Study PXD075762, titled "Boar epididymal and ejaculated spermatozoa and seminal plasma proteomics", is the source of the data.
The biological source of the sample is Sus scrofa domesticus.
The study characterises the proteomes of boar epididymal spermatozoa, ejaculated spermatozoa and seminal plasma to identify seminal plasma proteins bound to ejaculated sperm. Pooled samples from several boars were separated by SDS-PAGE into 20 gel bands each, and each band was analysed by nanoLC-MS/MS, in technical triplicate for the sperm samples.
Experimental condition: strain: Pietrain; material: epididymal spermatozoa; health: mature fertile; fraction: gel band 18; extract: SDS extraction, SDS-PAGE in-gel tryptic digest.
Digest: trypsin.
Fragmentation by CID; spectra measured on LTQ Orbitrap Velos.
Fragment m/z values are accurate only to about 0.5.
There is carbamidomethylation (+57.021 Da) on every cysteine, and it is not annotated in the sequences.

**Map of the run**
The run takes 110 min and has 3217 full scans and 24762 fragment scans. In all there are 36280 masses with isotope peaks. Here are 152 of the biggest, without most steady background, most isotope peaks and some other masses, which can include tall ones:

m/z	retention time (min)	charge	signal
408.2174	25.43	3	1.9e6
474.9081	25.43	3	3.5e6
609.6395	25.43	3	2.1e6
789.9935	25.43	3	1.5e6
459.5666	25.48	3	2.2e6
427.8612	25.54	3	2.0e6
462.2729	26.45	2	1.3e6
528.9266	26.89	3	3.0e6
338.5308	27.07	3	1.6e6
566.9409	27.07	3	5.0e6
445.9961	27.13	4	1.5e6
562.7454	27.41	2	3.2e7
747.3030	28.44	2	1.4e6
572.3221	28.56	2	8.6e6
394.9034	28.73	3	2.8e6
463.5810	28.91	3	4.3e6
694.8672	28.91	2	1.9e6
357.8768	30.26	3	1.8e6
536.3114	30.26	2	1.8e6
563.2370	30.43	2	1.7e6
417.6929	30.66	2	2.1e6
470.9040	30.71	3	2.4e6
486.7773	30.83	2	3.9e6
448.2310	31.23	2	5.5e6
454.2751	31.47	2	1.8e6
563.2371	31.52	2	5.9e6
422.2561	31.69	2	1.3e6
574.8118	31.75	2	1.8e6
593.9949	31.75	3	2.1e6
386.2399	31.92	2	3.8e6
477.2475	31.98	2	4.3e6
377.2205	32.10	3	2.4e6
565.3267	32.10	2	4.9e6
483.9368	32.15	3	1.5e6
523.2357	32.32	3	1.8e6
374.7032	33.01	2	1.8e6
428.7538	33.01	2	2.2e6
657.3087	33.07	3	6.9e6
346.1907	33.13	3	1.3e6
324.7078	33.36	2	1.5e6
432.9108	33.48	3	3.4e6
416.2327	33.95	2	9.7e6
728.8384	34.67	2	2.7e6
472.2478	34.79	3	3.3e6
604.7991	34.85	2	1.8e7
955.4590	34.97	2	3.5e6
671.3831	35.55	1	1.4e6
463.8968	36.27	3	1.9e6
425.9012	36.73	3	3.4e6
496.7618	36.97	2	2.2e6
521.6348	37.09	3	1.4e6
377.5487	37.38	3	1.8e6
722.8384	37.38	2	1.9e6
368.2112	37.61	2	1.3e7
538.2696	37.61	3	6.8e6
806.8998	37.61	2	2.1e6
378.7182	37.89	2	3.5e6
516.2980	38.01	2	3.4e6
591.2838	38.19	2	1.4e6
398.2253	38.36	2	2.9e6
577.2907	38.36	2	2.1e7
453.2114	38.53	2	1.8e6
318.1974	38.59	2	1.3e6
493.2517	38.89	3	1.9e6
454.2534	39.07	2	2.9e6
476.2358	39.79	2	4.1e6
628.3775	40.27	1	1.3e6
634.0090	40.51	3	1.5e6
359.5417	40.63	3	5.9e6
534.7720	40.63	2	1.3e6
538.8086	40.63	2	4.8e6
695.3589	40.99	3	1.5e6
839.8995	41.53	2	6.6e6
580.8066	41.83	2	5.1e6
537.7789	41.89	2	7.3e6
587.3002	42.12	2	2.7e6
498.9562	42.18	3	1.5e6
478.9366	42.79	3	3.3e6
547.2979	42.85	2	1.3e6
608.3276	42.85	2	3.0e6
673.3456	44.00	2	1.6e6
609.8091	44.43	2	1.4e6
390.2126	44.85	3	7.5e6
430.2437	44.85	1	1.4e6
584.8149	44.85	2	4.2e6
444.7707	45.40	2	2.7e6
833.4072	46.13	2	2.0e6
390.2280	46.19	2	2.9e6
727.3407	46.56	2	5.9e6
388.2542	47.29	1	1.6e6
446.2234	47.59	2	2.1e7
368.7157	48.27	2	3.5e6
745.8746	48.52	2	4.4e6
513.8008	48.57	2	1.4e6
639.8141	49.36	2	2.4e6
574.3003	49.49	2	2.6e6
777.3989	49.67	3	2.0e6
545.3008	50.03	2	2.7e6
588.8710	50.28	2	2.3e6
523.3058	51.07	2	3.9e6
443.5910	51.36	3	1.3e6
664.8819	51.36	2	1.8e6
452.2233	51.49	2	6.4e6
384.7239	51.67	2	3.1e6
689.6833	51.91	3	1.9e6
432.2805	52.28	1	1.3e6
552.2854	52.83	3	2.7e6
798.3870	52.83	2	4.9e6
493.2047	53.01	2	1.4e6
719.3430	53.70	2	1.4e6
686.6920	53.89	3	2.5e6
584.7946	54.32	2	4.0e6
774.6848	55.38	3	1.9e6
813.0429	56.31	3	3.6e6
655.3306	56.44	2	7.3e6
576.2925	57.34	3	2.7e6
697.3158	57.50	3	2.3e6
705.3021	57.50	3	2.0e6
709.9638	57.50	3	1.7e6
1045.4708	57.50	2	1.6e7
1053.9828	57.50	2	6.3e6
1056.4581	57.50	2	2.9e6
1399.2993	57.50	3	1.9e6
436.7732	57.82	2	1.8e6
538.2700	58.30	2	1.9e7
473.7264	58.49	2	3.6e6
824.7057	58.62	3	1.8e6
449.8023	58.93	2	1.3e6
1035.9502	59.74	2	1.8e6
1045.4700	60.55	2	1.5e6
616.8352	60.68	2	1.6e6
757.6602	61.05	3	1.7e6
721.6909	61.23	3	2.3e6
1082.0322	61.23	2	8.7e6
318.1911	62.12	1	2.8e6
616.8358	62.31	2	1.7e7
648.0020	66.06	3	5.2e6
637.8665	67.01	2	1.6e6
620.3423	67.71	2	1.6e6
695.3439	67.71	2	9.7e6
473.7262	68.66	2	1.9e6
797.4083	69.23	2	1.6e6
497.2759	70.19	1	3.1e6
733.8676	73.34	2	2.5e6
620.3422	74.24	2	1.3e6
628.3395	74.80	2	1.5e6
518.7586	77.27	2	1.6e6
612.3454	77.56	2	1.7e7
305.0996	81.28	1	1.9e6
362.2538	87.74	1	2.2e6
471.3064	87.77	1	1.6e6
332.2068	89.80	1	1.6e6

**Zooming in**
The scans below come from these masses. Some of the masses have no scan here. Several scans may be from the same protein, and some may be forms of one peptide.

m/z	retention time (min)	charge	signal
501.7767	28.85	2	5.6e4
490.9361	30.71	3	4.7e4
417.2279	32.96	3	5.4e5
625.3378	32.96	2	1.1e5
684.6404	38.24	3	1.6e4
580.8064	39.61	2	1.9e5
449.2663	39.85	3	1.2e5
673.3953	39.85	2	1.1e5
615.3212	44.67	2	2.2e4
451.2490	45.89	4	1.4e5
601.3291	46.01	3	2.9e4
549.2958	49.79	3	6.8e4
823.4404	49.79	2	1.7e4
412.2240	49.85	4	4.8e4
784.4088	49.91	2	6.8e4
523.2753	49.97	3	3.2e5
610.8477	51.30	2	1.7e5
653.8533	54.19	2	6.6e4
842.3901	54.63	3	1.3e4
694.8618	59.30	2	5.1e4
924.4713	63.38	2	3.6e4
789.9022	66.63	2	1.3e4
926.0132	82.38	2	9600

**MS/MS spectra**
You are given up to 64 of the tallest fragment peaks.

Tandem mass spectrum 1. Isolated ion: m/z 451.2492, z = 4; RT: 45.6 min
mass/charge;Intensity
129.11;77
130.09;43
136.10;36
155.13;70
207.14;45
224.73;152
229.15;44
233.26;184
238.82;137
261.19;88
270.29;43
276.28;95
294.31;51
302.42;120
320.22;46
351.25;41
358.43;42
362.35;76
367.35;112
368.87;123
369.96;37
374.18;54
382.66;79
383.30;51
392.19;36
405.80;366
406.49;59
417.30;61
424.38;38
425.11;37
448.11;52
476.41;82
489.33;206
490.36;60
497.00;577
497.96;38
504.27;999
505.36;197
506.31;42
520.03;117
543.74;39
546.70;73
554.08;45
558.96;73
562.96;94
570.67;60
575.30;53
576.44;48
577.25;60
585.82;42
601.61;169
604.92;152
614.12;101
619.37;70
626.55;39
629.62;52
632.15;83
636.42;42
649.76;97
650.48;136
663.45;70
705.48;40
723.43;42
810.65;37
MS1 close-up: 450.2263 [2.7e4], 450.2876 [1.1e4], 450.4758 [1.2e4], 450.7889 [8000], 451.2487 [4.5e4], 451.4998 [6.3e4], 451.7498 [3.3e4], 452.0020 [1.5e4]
Top hit: RLPHPYLDFSKPGFK
How sure: firm, 99%
Protein: Spermatogenesis associated 32 (A0A8D1KCP9)
Fragment ions: 294.31 (y2+ +FK); 351.25 (y3+ +G); 224.73 (y4++ +P); 663.45 (y6+ +SK); 810.65 (y7+ +F); 405.80 (y7++); 520.03 (y9++ +LD); 649.76 (y11++ +PY); 270.29 (b2+ +RL); 367.35 (b3+ +P); 504.27 (b4+ +H); 497.00 (b8++); 614.12 (b10++ +FS); 276.28 (y2-H2O+); 604.92 (b10-H2O++); 476.41 (a4+); 601.61 (y10++ or b5+); 136.10 (imm(Y)); 505.36 (b4+ 13C)

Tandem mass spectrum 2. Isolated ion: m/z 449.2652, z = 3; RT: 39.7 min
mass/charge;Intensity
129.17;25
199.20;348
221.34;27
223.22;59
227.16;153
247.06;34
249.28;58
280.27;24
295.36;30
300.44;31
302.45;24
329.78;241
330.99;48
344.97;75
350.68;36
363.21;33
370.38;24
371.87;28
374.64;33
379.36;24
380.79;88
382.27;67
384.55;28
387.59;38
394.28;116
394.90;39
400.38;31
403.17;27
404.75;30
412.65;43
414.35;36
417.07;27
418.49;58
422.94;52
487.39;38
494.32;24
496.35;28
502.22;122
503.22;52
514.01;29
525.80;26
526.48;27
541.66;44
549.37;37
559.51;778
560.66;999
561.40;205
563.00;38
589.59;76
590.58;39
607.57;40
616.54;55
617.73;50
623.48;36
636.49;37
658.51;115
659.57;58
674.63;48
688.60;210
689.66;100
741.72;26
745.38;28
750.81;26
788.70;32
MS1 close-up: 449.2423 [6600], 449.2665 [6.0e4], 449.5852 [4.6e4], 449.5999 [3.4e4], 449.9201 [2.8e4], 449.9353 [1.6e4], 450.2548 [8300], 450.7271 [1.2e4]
Top hit: SKIIFVVGGPGSGK
How sure: good, 90%
Protein: Adenylate kinase isoenzyme 1 (AK1, P00571)
Fragment ions: 502.22 (y6+); 559.51 (y7+ +G); 658.51 (y8+ +V); 329.78 (y8++); 589.59 (b5+); 688.60 (b6+ +V); 394.28 (b7++ +V); 199.20 (b2-NH3+); 561.40 (a5+); 503.22 (y6+ 13C); 590.58 (b5+ 13C); 659.57 (y8+ 13C); 689.66 (b6+ 13C)

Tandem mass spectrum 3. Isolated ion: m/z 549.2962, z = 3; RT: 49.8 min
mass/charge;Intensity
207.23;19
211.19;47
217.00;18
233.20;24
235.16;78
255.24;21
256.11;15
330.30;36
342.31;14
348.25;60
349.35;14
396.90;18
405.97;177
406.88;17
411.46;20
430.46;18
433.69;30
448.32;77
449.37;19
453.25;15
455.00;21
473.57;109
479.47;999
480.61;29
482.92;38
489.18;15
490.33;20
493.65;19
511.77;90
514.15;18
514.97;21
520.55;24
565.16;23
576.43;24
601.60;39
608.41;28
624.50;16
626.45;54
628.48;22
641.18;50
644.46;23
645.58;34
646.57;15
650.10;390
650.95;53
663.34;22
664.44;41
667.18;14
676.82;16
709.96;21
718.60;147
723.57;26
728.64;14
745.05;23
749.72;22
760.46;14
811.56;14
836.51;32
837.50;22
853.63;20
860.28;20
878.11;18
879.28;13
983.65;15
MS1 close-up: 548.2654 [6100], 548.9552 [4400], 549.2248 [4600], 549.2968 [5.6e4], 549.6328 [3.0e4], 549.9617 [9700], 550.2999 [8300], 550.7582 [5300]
Against scan 1, the neutral mass is about 156.10 Da lighter. Recurring here: scan 1's y7++ and y11++. Moved by the same mass: scan 1's b3+ to 211.19 (b2+ here), b4+ to 348.25 (b3+ here).
Top hit: LPHPYLDFSKPGFK
How sure: firm, 99%
Protein: Spermatogenesis associated 32 (A0A8D1KCP9)
Fragment ions: 448.32 (y4+); 576.43 (y5+ +K); 405.97 (y7++ +FS); 601.60 (y10++ +YLD); 650.10 (y11++ +P); 718.60 (y12++ +H); 479.47 (y12+++); 511.77 (y13+++ +P); 211.19 (b2+ +LP); 348.25 (b3+ +H); 608.41 (b5+ +PY); 836.51 (b7+ +LD); 473.57 (y12-H2O+++); 330.30 (b3-H2O+); 449.37 (y4+ 13C); 837.50 (b7+ 13C)

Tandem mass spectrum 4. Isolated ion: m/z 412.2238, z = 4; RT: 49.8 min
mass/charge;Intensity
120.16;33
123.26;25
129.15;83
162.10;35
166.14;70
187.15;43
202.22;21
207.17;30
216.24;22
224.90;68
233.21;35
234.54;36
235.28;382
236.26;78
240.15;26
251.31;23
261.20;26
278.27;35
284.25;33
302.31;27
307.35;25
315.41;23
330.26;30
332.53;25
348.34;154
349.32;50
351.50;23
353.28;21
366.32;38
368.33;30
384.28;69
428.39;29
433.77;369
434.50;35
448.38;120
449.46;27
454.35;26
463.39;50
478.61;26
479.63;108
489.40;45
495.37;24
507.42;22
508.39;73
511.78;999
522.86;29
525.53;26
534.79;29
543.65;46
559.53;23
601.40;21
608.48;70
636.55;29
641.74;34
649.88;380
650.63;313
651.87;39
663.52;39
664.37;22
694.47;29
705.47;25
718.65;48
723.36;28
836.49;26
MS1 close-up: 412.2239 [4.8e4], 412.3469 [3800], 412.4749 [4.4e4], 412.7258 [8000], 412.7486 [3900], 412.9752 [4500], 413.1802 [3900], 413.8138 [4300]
Same neutral mass as scan 3, in a different charge state and at about the same time. Recurring here: scan 3's b3+, b5+, b7+, y4+, y11++, y12+++ and y13+++.
Top hit: LPHPYLDFSKPGFK
How sure: firm, 99%
Protein: Spermatogenesis associated 32 (A0A8D1KCP9)
Fragment ions: 448.38 (y4+); 663.52 (y6+ +SK); 649.88 (y11++); 433.77 (y11+++); 479.63 (y12+++ +H); 511.78 (y13+++ +P); 348.34 (b3+ +LPH); 608.48 (b5+ +PY); 836.49 (b7+ +LD); 129.15 (y1-H2O+); 120.16 (imm(F)); 449.46 (y4+ 13C); 664.37 (y6+ 13C)

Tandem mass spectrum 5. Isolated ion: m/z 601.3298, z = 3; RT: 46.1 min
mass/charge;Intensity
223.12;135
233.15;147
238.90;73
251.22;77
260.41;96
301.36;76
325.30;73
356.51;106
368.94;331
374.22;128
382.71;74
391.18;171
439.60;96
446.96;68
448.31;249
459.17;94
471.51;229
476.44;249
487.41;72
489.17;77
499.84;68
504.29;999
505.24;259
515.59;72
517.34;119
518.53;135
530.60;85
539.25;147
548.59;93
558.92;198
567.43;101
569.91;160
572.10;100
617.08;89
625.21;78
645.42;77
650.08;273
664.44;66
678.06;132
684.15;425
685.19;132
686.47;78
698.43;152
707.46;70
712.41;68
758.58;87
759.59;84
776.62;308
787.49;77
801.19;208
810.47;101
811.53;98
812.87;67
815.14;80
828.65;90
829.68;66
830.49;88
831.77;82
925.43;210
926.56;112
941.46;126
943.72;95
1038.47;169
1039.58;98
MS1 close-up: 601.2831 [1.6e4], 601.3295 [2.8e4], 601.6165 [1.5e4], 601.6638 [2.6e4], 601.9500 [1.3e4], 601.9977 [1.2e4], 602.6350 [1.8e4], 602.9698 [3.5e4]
Same neutral mass as scan 1, at another charge and at about the same time. Recurring here: that scan's b4+, y7+ and y11++.
Top hit: RLPHPYLDFSKPGFK
How sure: firm, 99%
Protein: Spermatogenesis associated 32 (A0A8D1KCP9)
Fragment ions: 448.31 (y4+); 810.47 (y7+ +FSK); 925.43 (y8+ +D); 1038.47 (y9+ +L); 650.08 (y11++ +PY); 504.29 (b4+); 301.36 (b5++ +P); 382.71 (b6++ +Y); 439.60 (b7++ +L); 678.06 (b11++); 828.65 (b14++ +PGF); 645.42 (y6-H2O+); 505.24 (b4+ 13C); 926.56 (y8+ 13C); 1039.58 (y9+ 13C)

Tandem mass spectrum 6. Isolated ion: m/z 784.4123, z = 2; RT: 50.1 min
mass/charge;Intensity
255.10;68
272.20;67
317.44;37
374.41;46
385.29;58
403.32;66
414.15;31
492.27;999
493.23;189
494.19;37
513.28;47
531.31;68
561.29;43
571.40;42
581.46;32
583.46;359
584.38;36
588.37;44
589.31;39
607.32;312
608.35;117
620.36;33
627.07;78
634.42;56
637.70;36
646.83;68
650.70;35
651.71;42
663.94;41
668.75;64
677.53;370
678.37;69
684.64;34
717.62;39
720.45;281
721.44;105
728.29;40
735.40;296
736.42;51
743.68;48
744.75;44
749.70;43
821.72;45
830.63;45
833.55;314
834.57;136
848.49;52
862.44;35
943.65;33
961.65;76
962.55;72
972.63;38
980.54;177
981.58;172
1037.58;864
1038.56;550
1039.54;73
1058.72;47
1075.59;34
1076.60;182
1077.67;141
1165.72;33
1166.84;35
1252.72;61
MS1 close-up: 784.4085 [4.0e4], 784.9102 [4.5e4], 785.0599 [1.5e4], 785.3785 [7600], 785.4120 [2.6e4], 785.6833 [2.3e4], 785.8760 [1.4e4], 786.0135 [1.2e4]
Top hit: VDTSKGFLIDGYPR
How sure: firm, 99%
Protein: Adenylate kinase isoenzyme 1 (AK1, P00571)
Fragment ions: 272.20 (y2+ +PR); 492.27 (y4+ +GY); 607.32 (y5+ +D); 720.45 (y6+ +I); 833.55 (y7+ +L); 980.54 (y8+ +F); 1037.58 (y9+ +G); 1165.72 (y10+ +K); 583.46 (y10++); 1252.72 (y11+ +S); 677.53 (y12++ +T); 403.32 (b4+); 531.31 (b5+ +K); 588.37 (b6+ +G); 735.40 (b7+ +F); 848.49 (b8+ +L); 961.65 (b9+ +I); 1076.60 (b10+ +D); 255.10 (y2-NH3+); 385.29 (b4-H2O+); 513.28 (b5-H2O+); 571.40 (b6-NH3+); 943.65 (b9-H2O+); 493.23 (y4+ 13C); 608.35 (y5+ 13C); 721.44 (y6+ 13C); 736.42 (b7+ 13C); 834.57 (y7+ 13C); 1038.56 (y9+ 13C); 1077.67 (b10+ 13C)

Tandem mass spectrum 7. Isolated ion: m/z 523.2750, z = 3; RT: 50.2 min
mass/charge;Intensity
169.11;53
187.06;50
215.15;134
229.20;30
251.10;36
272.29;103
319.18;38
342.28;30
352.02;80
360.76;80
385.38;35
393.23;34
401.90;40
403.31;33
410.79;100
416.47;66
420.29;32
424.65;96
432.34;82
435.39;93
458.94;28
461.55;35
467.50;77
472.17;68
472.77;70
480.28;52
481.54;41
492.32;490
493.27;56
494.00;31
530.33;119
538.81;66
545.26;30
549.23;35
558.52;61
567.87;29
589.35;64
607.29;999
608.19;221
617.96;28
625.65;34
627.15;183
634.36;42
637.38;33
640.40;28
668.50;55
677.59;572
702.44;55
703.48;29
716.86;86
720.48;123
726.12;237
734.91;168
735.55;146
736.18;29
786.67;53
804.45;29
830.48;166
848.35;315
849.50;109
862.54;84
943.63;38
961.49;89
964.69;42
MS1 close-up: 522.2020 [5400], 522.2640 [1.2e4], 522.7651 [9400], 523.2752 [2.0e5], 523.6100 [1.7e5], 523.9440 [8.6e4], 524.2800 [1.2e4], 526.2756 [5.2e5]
The same neutral mass as scan 6, at another charge and at about the same time. The peaks in common include that scan's b4+, b8+, b9+, y2+, y4+, y5+, y6+ and y12++.
Top hit: VDTSKGFLIDGYPR
How sure: firm, 99%
Protein: Adenylate kinase isoenzyme 1 (AK1, P00571)
Fragment ions: 272.29 (y2+ +PR); 435.39 (y3+ +Y); 492.32 (y4+ +G); 607.29 (y5+ +D); 720.48 (y6+ +I); 627.15 (y11++); 677.59 (y12++ +T); 734.91 (y13++ +D); 215.15 (b2+ +VD); 403.31 (b4+ +TS); 848.35 (b8+); 424.65 (b8++); 961.49 (b9+ +I); 538.81 (b10++ +D); 589.35 (y5-H2O+); 702.44 (y6-H2O+); 726.12 (y13-H2O++); 830.48 (b8-H2O+); 493.27 (y4+ 13C); 608.19 (y5+ 13C); 849.50 (b8+ 13C)

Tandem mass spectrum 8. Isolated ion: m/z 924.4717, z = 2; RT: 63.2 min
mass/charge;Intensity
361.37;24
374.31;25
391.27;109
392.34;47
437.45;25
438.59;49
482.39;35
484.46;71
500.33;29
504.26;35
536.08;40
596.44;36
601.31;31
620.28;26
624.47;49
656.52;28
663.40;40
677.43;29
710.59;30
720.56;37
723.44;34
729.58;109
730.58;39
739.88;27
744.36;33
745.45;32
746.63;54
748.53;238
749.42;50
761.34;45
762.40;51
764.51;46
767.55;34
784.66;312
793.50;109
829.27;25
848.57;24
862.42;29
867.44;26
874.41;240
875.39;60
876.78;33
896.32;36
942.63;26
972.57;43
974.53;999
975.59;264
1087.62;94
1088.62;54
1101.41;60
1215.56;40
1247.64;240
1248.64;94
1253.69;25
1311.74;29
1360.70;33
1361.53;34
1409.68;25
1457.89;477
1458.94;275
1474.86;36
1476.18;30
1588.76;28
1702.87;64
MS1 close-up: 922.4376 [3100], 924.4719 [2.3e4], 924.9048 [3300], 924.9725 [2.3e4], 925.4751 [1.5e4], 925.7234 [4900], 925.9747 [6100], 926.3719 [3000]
Top hit: YVQPICLPEPNYNLK
How sure: firm, 99%
Protein: Peptidase S1 domain-containing protein (A0A8D1E826)
Fragment ions: 374.31 (y3+ +NLK); 748.53 (y6+ +PNY); 974.53 (y8+ +PE); 1087.62 (y9+ +L); 1247.64 (y10+ +C); 624.47 (y10++); 1360.70 (y11+ +I); 1457.89 (y12+ +P); 729.58 (y12++); 793.50 (y13++ +Q); 391.27 (b3+ +YVQ); 601.31 (b5+ +PI); 761.34 (b6+ +C); 874.41 (b7+ +L); 1311.74 (b11+); 1474.86 (b12+ +Y); 1588.76 (b13+ +N); 784.66 (y13-H2O++); 744.36 (b6-NH3+); 749.42 (y6+ 13C); 875.39 (b7+ 13C); 975.59 (y8+ 13C); 1088.62 (y9+ 13C); 1248.64 (y10+ 13C); 1361.53 (y11+ 13C); 1458.94 (y12+ 13C)

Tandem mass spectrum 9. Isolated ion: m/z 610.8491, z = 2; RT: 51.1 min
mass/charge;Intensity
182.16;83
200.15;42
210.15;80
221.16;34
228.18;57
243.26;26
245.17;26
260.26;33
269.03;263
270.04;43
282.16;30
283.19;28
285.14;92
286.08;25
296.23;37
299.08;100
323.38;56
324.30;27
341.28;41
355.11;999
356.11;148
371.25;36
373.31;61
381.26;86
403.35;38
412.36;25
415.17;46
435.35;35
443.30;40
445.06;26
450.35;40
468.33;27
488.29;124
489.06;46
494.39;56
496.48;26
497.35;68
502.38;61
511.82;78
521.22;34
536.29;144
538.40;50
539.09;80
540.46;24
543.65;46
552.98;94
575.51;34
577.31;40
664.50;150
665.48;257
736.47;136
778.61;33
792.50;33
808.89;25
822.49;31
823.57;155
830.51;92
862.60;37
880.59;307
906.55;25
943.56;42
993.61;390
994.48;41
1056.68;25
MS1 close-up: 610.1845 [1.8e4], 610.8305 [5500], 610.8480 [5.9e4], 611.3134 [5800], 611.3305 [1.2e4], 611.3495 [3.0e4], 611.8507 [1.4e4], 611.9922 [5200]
Top hit: QVIGSAYEIIK
How sure: firm, 99%
Protein: L-lactate dehydrogenase C chain (LDHC, Q9TSX5)
Fragment ions: 260.26 (y2+ +IK); 373.31 (y3+ +I); 502.38 (y4+ +E); 665.48 (y5+ +Y); 736.47 (y6+ +A); 823.57 (y7+ +S); 412.36 (y7++); 880.59 (y8+ +G); 993.61 (y9+ +I); 497.35 (y9++); 228.18 (b2+ +QV); 341.28 (b3+ +I); 243.26 (y2-NH3+); 862.60 (y8-H2O+); 488.29 (y9-H2O++); 210.15 (b2-H2O+); 323.38 (b3-H2O+); 381.26 (b4-NH3+); 468.33 (b5-NH3+); 830.51 (b8-H2O+); 943.56 (b9-H2O+); 1056.68 (b10-H2O+); 200.15 (a2+); 994.48 (y9+ 13C)

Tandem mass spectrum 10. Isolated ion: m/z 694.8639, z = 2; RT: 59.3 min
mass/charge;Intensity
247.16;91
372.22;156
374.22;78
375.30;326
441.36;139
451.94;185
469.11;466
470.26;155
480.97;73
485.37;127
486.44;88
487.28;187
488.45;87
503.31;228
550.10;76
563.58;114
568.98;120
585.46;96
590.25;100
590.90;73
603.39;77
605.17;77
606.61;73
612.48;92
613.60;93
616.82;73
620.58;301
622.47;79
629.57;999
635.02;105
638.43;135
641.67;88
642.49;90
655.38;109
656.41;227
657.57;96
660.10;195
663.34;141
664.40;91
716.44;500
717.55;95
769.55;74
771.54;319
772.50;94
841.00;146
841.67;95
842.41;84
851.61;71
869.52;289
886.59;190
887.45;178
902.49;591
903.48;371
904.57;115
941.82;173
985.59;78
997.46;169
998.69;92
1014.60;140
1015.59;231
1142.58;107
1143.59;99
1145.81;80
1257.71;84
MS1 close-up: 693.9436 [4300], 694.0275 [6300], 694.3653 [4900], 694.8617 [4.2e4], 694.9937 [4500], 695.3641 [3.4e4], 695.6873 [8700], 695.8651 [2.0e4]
Top hit: SANTLWNVQKDL
How sure: firm, 99%
Protein: L-lactate dehydrogenase C chain (LDHC, Q9TSX5)
Fragment ions: 247.16 (y2+ +DL); 375.30 (y3+ +K); 503.31 (y4+ +Q); 716.44 (y6+ +NV); 902.49 (y7+ +W); 451.94 (y7++); 1015.59 (y8+ +L); 374.22 (b4+); 487.28 (b5+ +L); 886.59 (b8+ +WNV); 1014.60 (b9+ +Q); 1142.58 (b10+ +K); 1257.71 (b11+ +D); 629.57 (b11++); 585.46 (y5-NH3+); 655.38 (b6-H2O+); 656.41 (b6-NH3+); 769.55 (b7-H2O+); 869.52 (b8-NH3+); 657.57 (b6-NH3+ 13C); 717.55 (y6+ 13C); 903.48 (y7+ 13C)

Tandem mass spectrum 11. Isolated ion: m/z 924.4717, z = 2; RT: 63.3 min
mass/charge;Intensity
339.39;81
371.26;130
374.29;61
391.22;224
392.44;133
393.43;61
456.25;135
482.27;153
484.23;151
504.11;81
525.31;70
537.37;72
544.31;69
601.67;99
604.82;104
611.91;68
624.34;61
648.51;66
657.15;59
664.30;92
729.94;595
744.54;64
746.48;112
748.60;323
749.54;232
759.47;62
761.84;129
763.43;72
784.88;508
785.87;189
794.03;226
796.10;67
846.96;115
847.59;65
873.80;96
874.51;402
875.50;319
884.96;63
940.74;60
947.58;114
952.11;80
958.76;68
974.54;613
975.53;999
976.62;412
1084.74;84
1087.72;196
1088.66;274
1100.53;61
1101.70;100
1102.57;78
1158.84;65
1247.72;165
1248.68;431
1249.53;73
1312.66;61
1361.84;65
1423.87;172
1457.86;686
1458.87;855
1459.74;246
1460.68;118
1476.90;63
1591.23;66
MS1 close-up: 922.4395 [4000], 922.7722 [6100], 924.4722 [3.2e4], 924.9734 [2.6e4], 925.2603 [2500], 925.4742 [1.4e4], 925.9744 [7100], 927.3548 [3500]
Same precursor as scan 8 and at about the same time. The peaks in common include that scan's b3+, b7+, y6+, y8+, y9+, y10+, y10++ and y12+.
Top hit: YVQPICLPEPNYNLK
How sure: firm, 99%
Protein: Peptidase S1 domain-containing protein (A0A8D1E826)
Fragment ions: 537.37 (y4+); 748.60 (y6+ +PN); 974.54 (y8+ +PE); 1087.72 (y9+ +L); 544.31 (y9++); 1247.72 (y10+ +C); 624.34 (y10++); 1457.86 (y12+ +PI); 391.22 (b3+ +YVQ); 874.51 (b7+); 1100.53 (b9+ +PE); 744.54 (b6-NH3+)

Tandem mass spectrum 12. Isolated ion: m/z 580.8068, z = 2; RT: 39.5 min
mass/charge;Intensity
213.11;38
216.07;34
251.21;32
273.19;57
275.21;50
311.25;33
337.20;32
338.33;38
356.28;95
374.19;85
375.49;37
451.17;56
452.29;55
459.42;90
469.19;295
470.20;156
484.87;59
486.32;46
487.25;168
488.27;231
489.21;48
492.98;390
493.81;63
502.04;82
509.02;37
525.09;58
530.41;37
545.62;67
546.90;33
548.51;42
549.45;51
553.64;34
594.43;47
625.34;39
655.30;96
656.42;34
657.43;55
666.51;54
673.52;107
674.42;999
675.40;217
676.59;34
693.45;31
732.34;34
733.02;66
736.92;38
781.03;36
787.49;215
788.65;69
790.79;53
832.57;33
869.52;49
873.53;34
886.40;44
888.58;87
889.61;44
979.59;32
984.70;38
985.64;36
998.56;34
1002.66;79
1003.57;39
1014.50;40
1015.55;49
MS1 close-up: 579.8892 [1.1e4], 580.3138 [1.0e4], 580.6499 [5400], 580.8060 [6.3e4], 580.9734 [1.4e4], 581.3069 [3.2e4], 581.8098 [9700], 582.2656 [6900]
Compared with scan 10, the neutral mass is about 228.11 Da lighter. Recurring here: that scan's b4+, b5+, b8+ and b9+. Shifted by that mass: scan 10's y4+ to 275.21 (y2+ here), y6+ to 488.27 (y4+ here), y7+ to 674.42 (y5+ here), y8+ to 787.49 (y6+ here).
Top hit: SANTLWNVQK
How sure: firm, 99%
Protein: L-lactate dehydrogenase C chain (LDHC, Q9TSX5)
Fragment ions: 275.21 (y2+ +QK); 488.27 (y4+ +NV); 674.42 (y5+ +W); 787.49 (y6+ +L); 888.58 (y7+ +T); 1002.66 (y8+ +N); 502.04 (y8++); 273.19 (b3+ +SAN); 374.19 (b4+ +T); 487.25 (b5+ +L); 673.52 (b6+ +W); 886.40 (b8+ +NV); 1014.50 (b9+ +Q); 657.43 (y5-NH3+); 492.98 (y8-H2O++); 469.19 (b5-H2O+); 655.30 (b6-H2O+); 869.52 (b8-NH3+); 356.28 (y3-H2O+ or b4-H2O+); 489.21 (y4+ 13C); 675.40 (y5+ 13C); 788.65 (y6+ 13C); 889.61 (y7+ 13C); 1003.57 (y8+ 13C)

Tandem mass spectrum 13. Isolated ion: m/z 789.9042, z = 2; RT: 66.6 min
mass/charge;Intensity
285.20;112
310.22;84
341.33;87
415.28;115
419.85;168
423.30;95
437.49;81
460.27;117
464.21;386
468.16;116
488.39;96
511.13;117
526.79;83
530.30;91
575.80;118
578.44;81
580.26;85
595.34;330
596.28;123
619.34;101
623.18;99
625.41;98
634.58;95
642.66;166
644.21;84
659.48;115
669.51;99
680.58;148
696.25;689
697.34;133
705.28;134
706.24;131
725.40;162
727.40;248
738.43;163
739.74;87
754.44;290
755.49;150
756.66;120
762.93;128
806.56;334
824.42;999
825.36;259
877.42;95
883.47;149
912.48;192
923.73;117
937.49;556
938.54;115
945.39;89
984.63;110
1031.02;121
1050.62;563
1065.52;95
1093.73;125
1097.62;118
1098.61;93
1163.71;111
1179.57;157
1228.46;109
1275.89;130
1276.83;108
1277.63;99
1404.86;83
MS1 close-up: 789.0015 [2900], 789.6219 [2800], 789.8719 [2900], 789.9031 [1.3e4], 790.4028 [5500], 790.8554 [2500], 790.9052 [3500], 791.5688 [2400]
Top hit: NSTLLLIQTMCER
How sure: firm, 99%
Protein: Maestro heat like repeat family member 2B (MROH2B, A0A4X1T1L3)
Fragment ions: 464.21 (y3+ +CER); 595.34 (y4+ +M); 696.25 (y5+ +T); 824.42 (y6+ +Q); 937.49 (y7+ +I); 1050.62 (y8+ +L); 1163.71 (y9+ +L); 883.47 (b8+); 984.63 (b9+ +T); 1275.89 (b11+ +MC); 1404.86 (b12+ +E); 285.20 (b3-H2O+); 625.41 (b6-NH3+); 738.43 (b7-NH3+); 1097.62 (b10-H2O+); 596.28 (y4+ 13C); 697.34 (y5+ 13C); 825.36 (y6+ 13C); 938.54 (y7+ 13C)

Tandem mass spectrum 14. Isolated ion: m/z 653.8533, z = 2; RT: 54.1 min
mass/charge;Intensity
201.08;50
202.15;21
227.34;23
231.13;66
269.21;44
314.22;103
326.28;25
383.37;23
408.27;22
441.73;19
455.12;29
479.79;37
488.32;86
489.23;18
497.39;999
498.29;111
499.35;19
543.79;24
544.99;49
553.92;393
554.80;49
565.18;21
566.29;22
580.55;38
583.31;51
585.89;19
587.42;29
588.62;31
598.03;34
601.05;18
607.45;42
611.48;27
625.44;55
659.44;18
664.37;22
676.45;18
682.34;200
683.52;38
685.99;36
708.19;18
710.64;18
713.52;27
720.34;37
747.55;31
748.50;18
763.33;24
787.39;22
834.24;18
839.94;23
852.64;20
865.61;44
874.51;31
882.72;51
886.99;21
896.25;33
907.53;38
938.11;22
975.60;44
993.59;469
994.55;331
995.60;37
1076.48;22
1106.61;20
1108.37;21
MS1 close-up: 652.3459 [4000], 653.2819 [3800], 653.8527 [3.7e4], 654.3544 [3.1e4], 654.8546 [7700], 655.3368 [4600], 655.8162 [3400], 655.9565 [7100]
Top hit: SIIPTIVQHSPD
How sure: firm, 99%
Protein: L-lactate dehydrogenase C chain (LDHC, Q9TSX5)
Fragment ions: 231.13 (y2+ +PD); 455.12 (y4+ +HS); 583.31 (y5+ +Q); 682.34 (y6+ +V); 993.59 (y9+ +PTI); 497.39 (y9++); 553.92 (y10++ +I); 201.08 (b2+ +SI); 314.22 (b3+ +I); 625.44 (b6+ +PTI); 852.64 (b8+ +VQ); 565.18 (y5-H2O+); 566.29 (y5-NH3+); 664.37 (y6-H2O+); 975.60 (y9-H2O+); 488.32 (y9-H2O++); 607.45 (b6-H2O+); 383.37 (a4+); 683.52 (y6+ 13C); 994.55 (y9+ 13C)

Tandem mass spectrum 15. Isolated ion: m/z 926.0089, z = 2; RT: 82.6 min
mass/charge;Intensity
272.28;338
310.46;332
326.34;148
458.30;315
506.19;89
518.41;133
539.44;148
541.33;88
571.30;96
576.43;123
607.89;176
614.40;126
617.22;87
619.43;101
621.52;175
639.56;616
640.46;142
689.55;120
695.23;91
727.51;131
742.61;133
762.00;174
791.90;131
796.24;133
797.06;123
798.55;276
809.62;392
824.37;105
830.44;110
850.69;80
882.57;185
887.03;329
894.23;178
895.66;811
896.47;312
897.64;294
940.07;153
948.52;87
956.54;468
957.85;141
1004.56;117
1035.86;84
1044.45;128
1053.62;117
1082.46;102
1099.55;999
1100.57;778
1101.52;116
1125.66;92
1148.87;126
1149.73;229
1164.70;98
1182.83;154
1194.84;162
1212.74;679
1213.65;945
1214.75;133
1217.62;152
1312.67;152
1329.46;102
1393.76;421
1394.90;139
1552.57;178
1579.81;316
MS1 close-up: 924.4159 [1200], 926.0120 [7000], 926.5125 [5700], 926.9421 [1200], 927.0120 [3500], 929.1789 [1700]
Top hit: TLDPLVIGM[Oxidation]PQVLWPR
How sure: firm, 99%
Protein: Maestro heat like repeat family member 2B (MROH2B, A0A4X1T1L3)
Fragment ions: 272.28 (y2+ +PR); 458.30 (y3+ +W); 571.30 (y4+ +L); 798.55 (y6+ +QV); 895.66 (y7+ +P); 1099.55 (y9+ +GM[Oxidation]); 1212.74 (y10+ +I); 639.56 (b6+); 809.62 (b8+ +IG); 956.54 (b9+ +M[Oxidation]); 1053.62 (b10+ +P); 1393.76 (b13+ +QVL); 1579.81 (b14+ +W); 621.52 (b6-H2O+); 1164.70 (b11-NH3+); 640.46 (b6+ 13C); 896.47 (y7+ 13C); 1100.57 (y9+ 13C); 1394.90 (b13+ 13C)

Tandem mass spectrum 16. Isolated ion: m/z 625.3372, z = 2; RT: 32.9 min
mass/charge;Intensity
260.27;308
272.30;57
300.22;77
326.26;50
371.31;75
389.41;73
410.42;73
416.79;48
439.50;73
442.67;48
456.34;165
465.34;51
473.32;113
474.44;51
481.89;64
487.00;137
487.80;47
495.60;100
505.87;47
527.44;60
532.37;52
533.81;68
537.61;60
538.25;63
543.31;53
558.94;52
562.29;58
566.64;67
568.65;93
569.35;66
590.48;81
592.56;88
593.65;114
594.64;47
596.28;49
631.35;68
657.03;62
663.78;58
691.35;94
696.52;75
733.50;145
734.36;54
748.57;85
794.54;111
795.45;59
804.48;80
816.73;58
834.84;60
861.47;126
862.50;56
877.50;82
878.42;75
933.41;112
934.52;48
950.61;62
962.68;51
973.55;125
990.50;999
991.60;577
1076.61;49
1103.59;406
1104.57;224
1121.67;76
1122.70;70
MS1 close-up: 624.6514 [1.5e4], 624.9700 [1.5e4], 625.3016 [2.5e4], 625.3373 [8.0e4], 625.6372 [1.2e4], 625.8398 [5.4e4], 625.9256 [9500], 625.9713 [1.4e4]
Top hit: IWRYNQELK
How sure: firm, 99%
Protein: Mitochondrial pyruvate carrier (MPC2, A0A8D0ING5)
Fragment ions: 260.27 (y2+ +LK); 631.35 (y5+ +NQE); 794.54 (y6+ +Y); 950.61 (y7+ +R); 300.22 (b2+ +IW); 456.34 (b3+ +R); 733.50 (b5+ +YN); 861.47 (b6+ +Q); 990.50 (b7+ +E); 1103.59 (b8+ +L); 371.31 (y3-H2O+); 973.55 (b7-NH3+); 272.30 (a2+); 734.36 (b5+ 13C); 795.45 (y6+ 13C); 862.50 (b6+ 13C); 991.60 (b7+ 13C); 1104.57 (b8+ 13C)

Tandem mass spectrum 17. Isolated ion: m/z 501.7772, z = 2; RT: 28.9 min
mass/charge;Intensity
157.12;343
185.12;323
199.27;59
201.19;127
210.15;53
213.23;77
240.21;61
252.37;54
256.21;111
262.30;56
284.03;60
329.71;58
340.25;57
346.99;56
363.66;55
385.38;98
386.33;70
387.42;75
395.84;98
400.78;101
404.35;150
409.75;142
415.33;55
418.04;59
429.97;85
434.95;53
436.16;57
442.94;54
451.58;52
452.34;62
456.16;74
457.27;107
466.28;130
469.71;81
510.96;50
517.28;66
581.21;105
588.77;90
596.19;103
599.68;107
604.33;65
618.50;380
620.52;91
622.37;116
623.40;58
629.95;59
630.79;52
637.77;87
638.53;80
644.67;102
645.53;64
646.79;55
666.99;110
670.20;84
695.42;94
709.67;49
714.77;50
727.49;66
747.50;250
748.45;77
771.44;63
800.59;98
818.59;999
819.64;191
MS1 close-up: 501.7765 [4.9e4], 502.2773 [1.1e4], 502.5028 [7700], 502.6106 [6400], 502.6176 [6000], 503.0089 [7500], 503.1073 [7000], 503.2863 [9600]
Top hit: ALAETLQEK
How sure: firm, 99%
Protein: Adenylate cyclase type 3 (A0A8D1Q9C7)
Fragment ions: 404.35 (y3+ +QEK); 618.50 (y5+ +TL); 747.50 (y6+ +E); 818.59 (y7+ +A); 185.12 (b2+ +AL); 256.21 (b3+ +A); 385.38 (b4+ +E); 727.49 (b7+ +TLQ); 387.42 (y3-NH3+); 800.59 (y7-H2O+); 157.12 (a2+); 748.45 (y6+ 13C); 819.64 (y7+ 13C)

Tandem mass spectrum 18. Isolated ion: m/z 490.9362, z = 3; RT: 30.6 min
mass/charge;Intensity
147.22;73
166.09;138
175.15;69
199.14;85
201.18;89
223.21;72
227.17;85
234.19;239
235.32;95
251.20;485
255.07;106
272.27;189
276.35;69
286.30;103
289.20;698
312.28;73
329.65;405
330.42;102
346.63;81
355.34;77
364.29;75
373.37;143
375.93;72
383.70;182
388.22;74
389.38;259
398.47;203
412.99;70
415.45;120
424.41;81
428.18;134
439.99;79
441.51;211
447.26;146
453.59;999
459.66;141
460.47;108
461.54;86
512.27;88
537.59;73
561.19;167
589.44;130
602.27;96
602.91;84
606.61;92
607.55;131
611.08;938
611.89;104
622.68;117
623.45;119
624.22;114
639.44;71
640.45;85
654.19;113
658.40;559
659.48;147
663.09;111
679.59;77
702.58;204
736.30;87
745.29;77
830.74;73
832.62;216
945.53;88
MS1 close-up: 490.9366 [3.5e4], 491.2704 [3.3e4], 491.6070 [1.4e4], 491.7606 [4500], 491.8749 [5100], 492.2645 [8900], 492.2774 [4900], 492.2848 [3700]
Top hit: IHFKLSSPTSPEK
How sure: firm, 99%
Protein: Spermatogenesis associated 32 (A0A8D1KCP9)
Fragment ions: 147.22 (y1+ +K); 276.35 (y2+ +E); 561.19 (y5+ +TSP); 658.40 (y6+ +P); 329.65 (y6++); 745.29 (y7+ +S); 832.62 (y8+ +S); 945.53 (y9+ +L); 537.59 (y10++ +K); 611.08 (y11++ +F); 679.59 (y12++ +H); 453.59 (y12+++); 251.20 (b2+ +IH); 639.44 (b5+ +FKL); 663.09 (b12++); 589.44 (b11-H2O++); 223.21 (a2+); 373.37 (y3+ or y7++); 398.47 (b3+ or b7-H2O++); 659.48 (y6+ 13C)

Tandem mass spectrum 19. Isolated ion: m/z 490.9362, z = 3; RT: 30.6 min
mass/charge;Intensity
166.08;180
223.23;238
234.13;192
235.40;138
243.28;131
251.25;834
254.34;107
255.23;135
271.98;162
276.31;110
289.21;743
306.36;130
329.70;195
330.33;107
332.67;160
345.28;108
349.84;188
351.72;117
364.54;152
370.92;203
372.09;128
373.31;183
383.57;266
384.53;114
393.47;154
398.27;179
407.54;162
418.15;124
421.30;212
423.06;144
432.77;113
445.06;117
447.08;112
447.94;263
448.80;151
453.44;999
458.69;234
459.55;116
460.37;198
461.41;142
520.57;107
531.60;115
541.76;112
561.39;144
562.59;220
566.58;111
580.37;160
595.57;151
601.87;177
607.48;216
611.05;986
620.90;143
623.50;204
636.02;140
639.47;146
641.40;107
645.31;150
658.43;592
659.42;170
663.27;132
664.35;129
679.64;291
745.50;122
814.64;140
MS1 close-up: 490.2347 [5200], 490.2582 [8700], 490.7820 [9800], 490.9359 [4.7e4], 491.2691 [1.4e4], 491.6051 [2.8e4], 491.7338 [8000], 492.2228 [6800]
The same precursor as scan 18 and at about the same time. Recurring here: that scan's y2+, y5+, y6+, y6++, y7+, y11++, y12++ and y12+++.
Top hit: IHFKLSSPTSPEK
How sure: firm, 99%
Protein: Spermatogenesis associated 32 (A0A8D1KCP9)
Fragment ions: 276.31 (y2+ +EK); 373.31 (y3+ +P); 460.37 (y4+ +S); 561.39 (y5+ +T); 658.43 (y6+ +P); 329.70 (y6++); 745.50 (y7+ +S); 611.05 (y11++); 679.64 (y12++ +H); 453.44 (y12+++); 251.25 (b2+ +IH); 398.27 (b3+ +F); 639.47 (b5+ +KL); 223.23 (a2+); 659.42 (y6+ 13C)

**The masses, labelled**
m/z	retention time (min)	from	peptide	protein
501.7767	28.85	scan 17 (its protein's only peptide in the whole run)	ALAETLQEK	Adenylate cyclase type 3 (A0A8D1Q9C7) (rests on one peptide)
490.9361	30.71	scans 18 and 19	IHFKLSSPTSPEK	Spermatogenesis associated 32 (A0A8D1KCP9)
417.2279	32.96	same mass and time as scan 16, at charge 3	IWRYNQELK	MPC2
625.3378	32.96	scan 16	IWRYNQELK	MPC2
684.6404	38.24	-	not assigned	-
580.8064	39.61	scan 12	SANTLWNVQK	LDHC
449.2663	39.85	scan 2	SKIIFVVGGPGSGK	AK1
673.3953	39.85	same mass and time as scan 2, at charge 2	SKIIFVVGGPGSGK	AK1
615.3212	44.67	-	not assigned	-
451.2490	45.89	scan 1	RLPHPYLDFSKPGFK	Spermatogenesis associated 32 (A0A8D1KCP9)
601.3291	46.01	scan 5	RLPHPYLDFSKPGFK	Spermatogenesis associated 32 (A0A8D1KCP9)
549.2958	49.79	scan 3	LPHPYLDFSKPGFK	Spermatogenesis associated 32 (A0A8D1KCP9)
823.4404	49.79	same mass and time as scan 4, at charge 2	LPHPYLDFSKPGFK	Spermatogenesis associated 32 (A0A8D1KCP9)
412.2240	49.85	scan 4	LPHPYLDFSKPGFK	Spermatogenesis associated 32 (A0A8D1KCP9)
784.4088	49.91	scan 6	VDTSKGFLIDGYPR	AK1
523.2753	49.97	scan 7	VDTSKGFLIDGYPR	AK1
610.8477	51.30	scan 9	QVIGSAYEIIK	LDHC
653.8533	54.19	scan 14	SIIPTIVQHSPD	LDHC
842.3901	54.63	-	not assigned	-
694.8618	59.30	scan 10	SANTLWNVQKDL	LDHC
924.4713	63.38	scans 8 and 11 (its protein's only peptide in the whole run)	YVQPICLPEPNYNLK	Peptidase S1 domain-containing protein (A0A8D1E826) (rests on one peptide)
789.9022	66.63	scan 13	NSTLLLIQTMCER	MROH2B
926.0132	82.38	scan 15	TLDPLVIGM[Oxidation]PQVLWPR	MROH2B

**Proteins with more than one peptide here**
- Scans 1, 3, 4, 5, 18 and 19: 3 peptides of Spermatogenesis associated 32 (A0A8D1KCP9). These scans cover residues 271-285 and 326-338 of its 338 residues.
- Scans 2, 6 and 7: 2 peptides of Adenylate kinase isoenzyme 1 (AK1, P00571). These scans cover residues 8-21 and 84-97 of its 194 residues.
- Scans 9, 10, 12 and 14: 4 peptides of L-lactate dehydrogenase C chain (LDHC, Q9TSX5). These scans cover residues 119-130, 233-243 and 319-330 of its 332 residues.
- Scans 13 and 15: 2 peptides of Maestro heat like repeat family member 2B (MROH2B, A0A4X1T1L3). These scans cover residues 372-384 and 438-453 of its 1586 residues.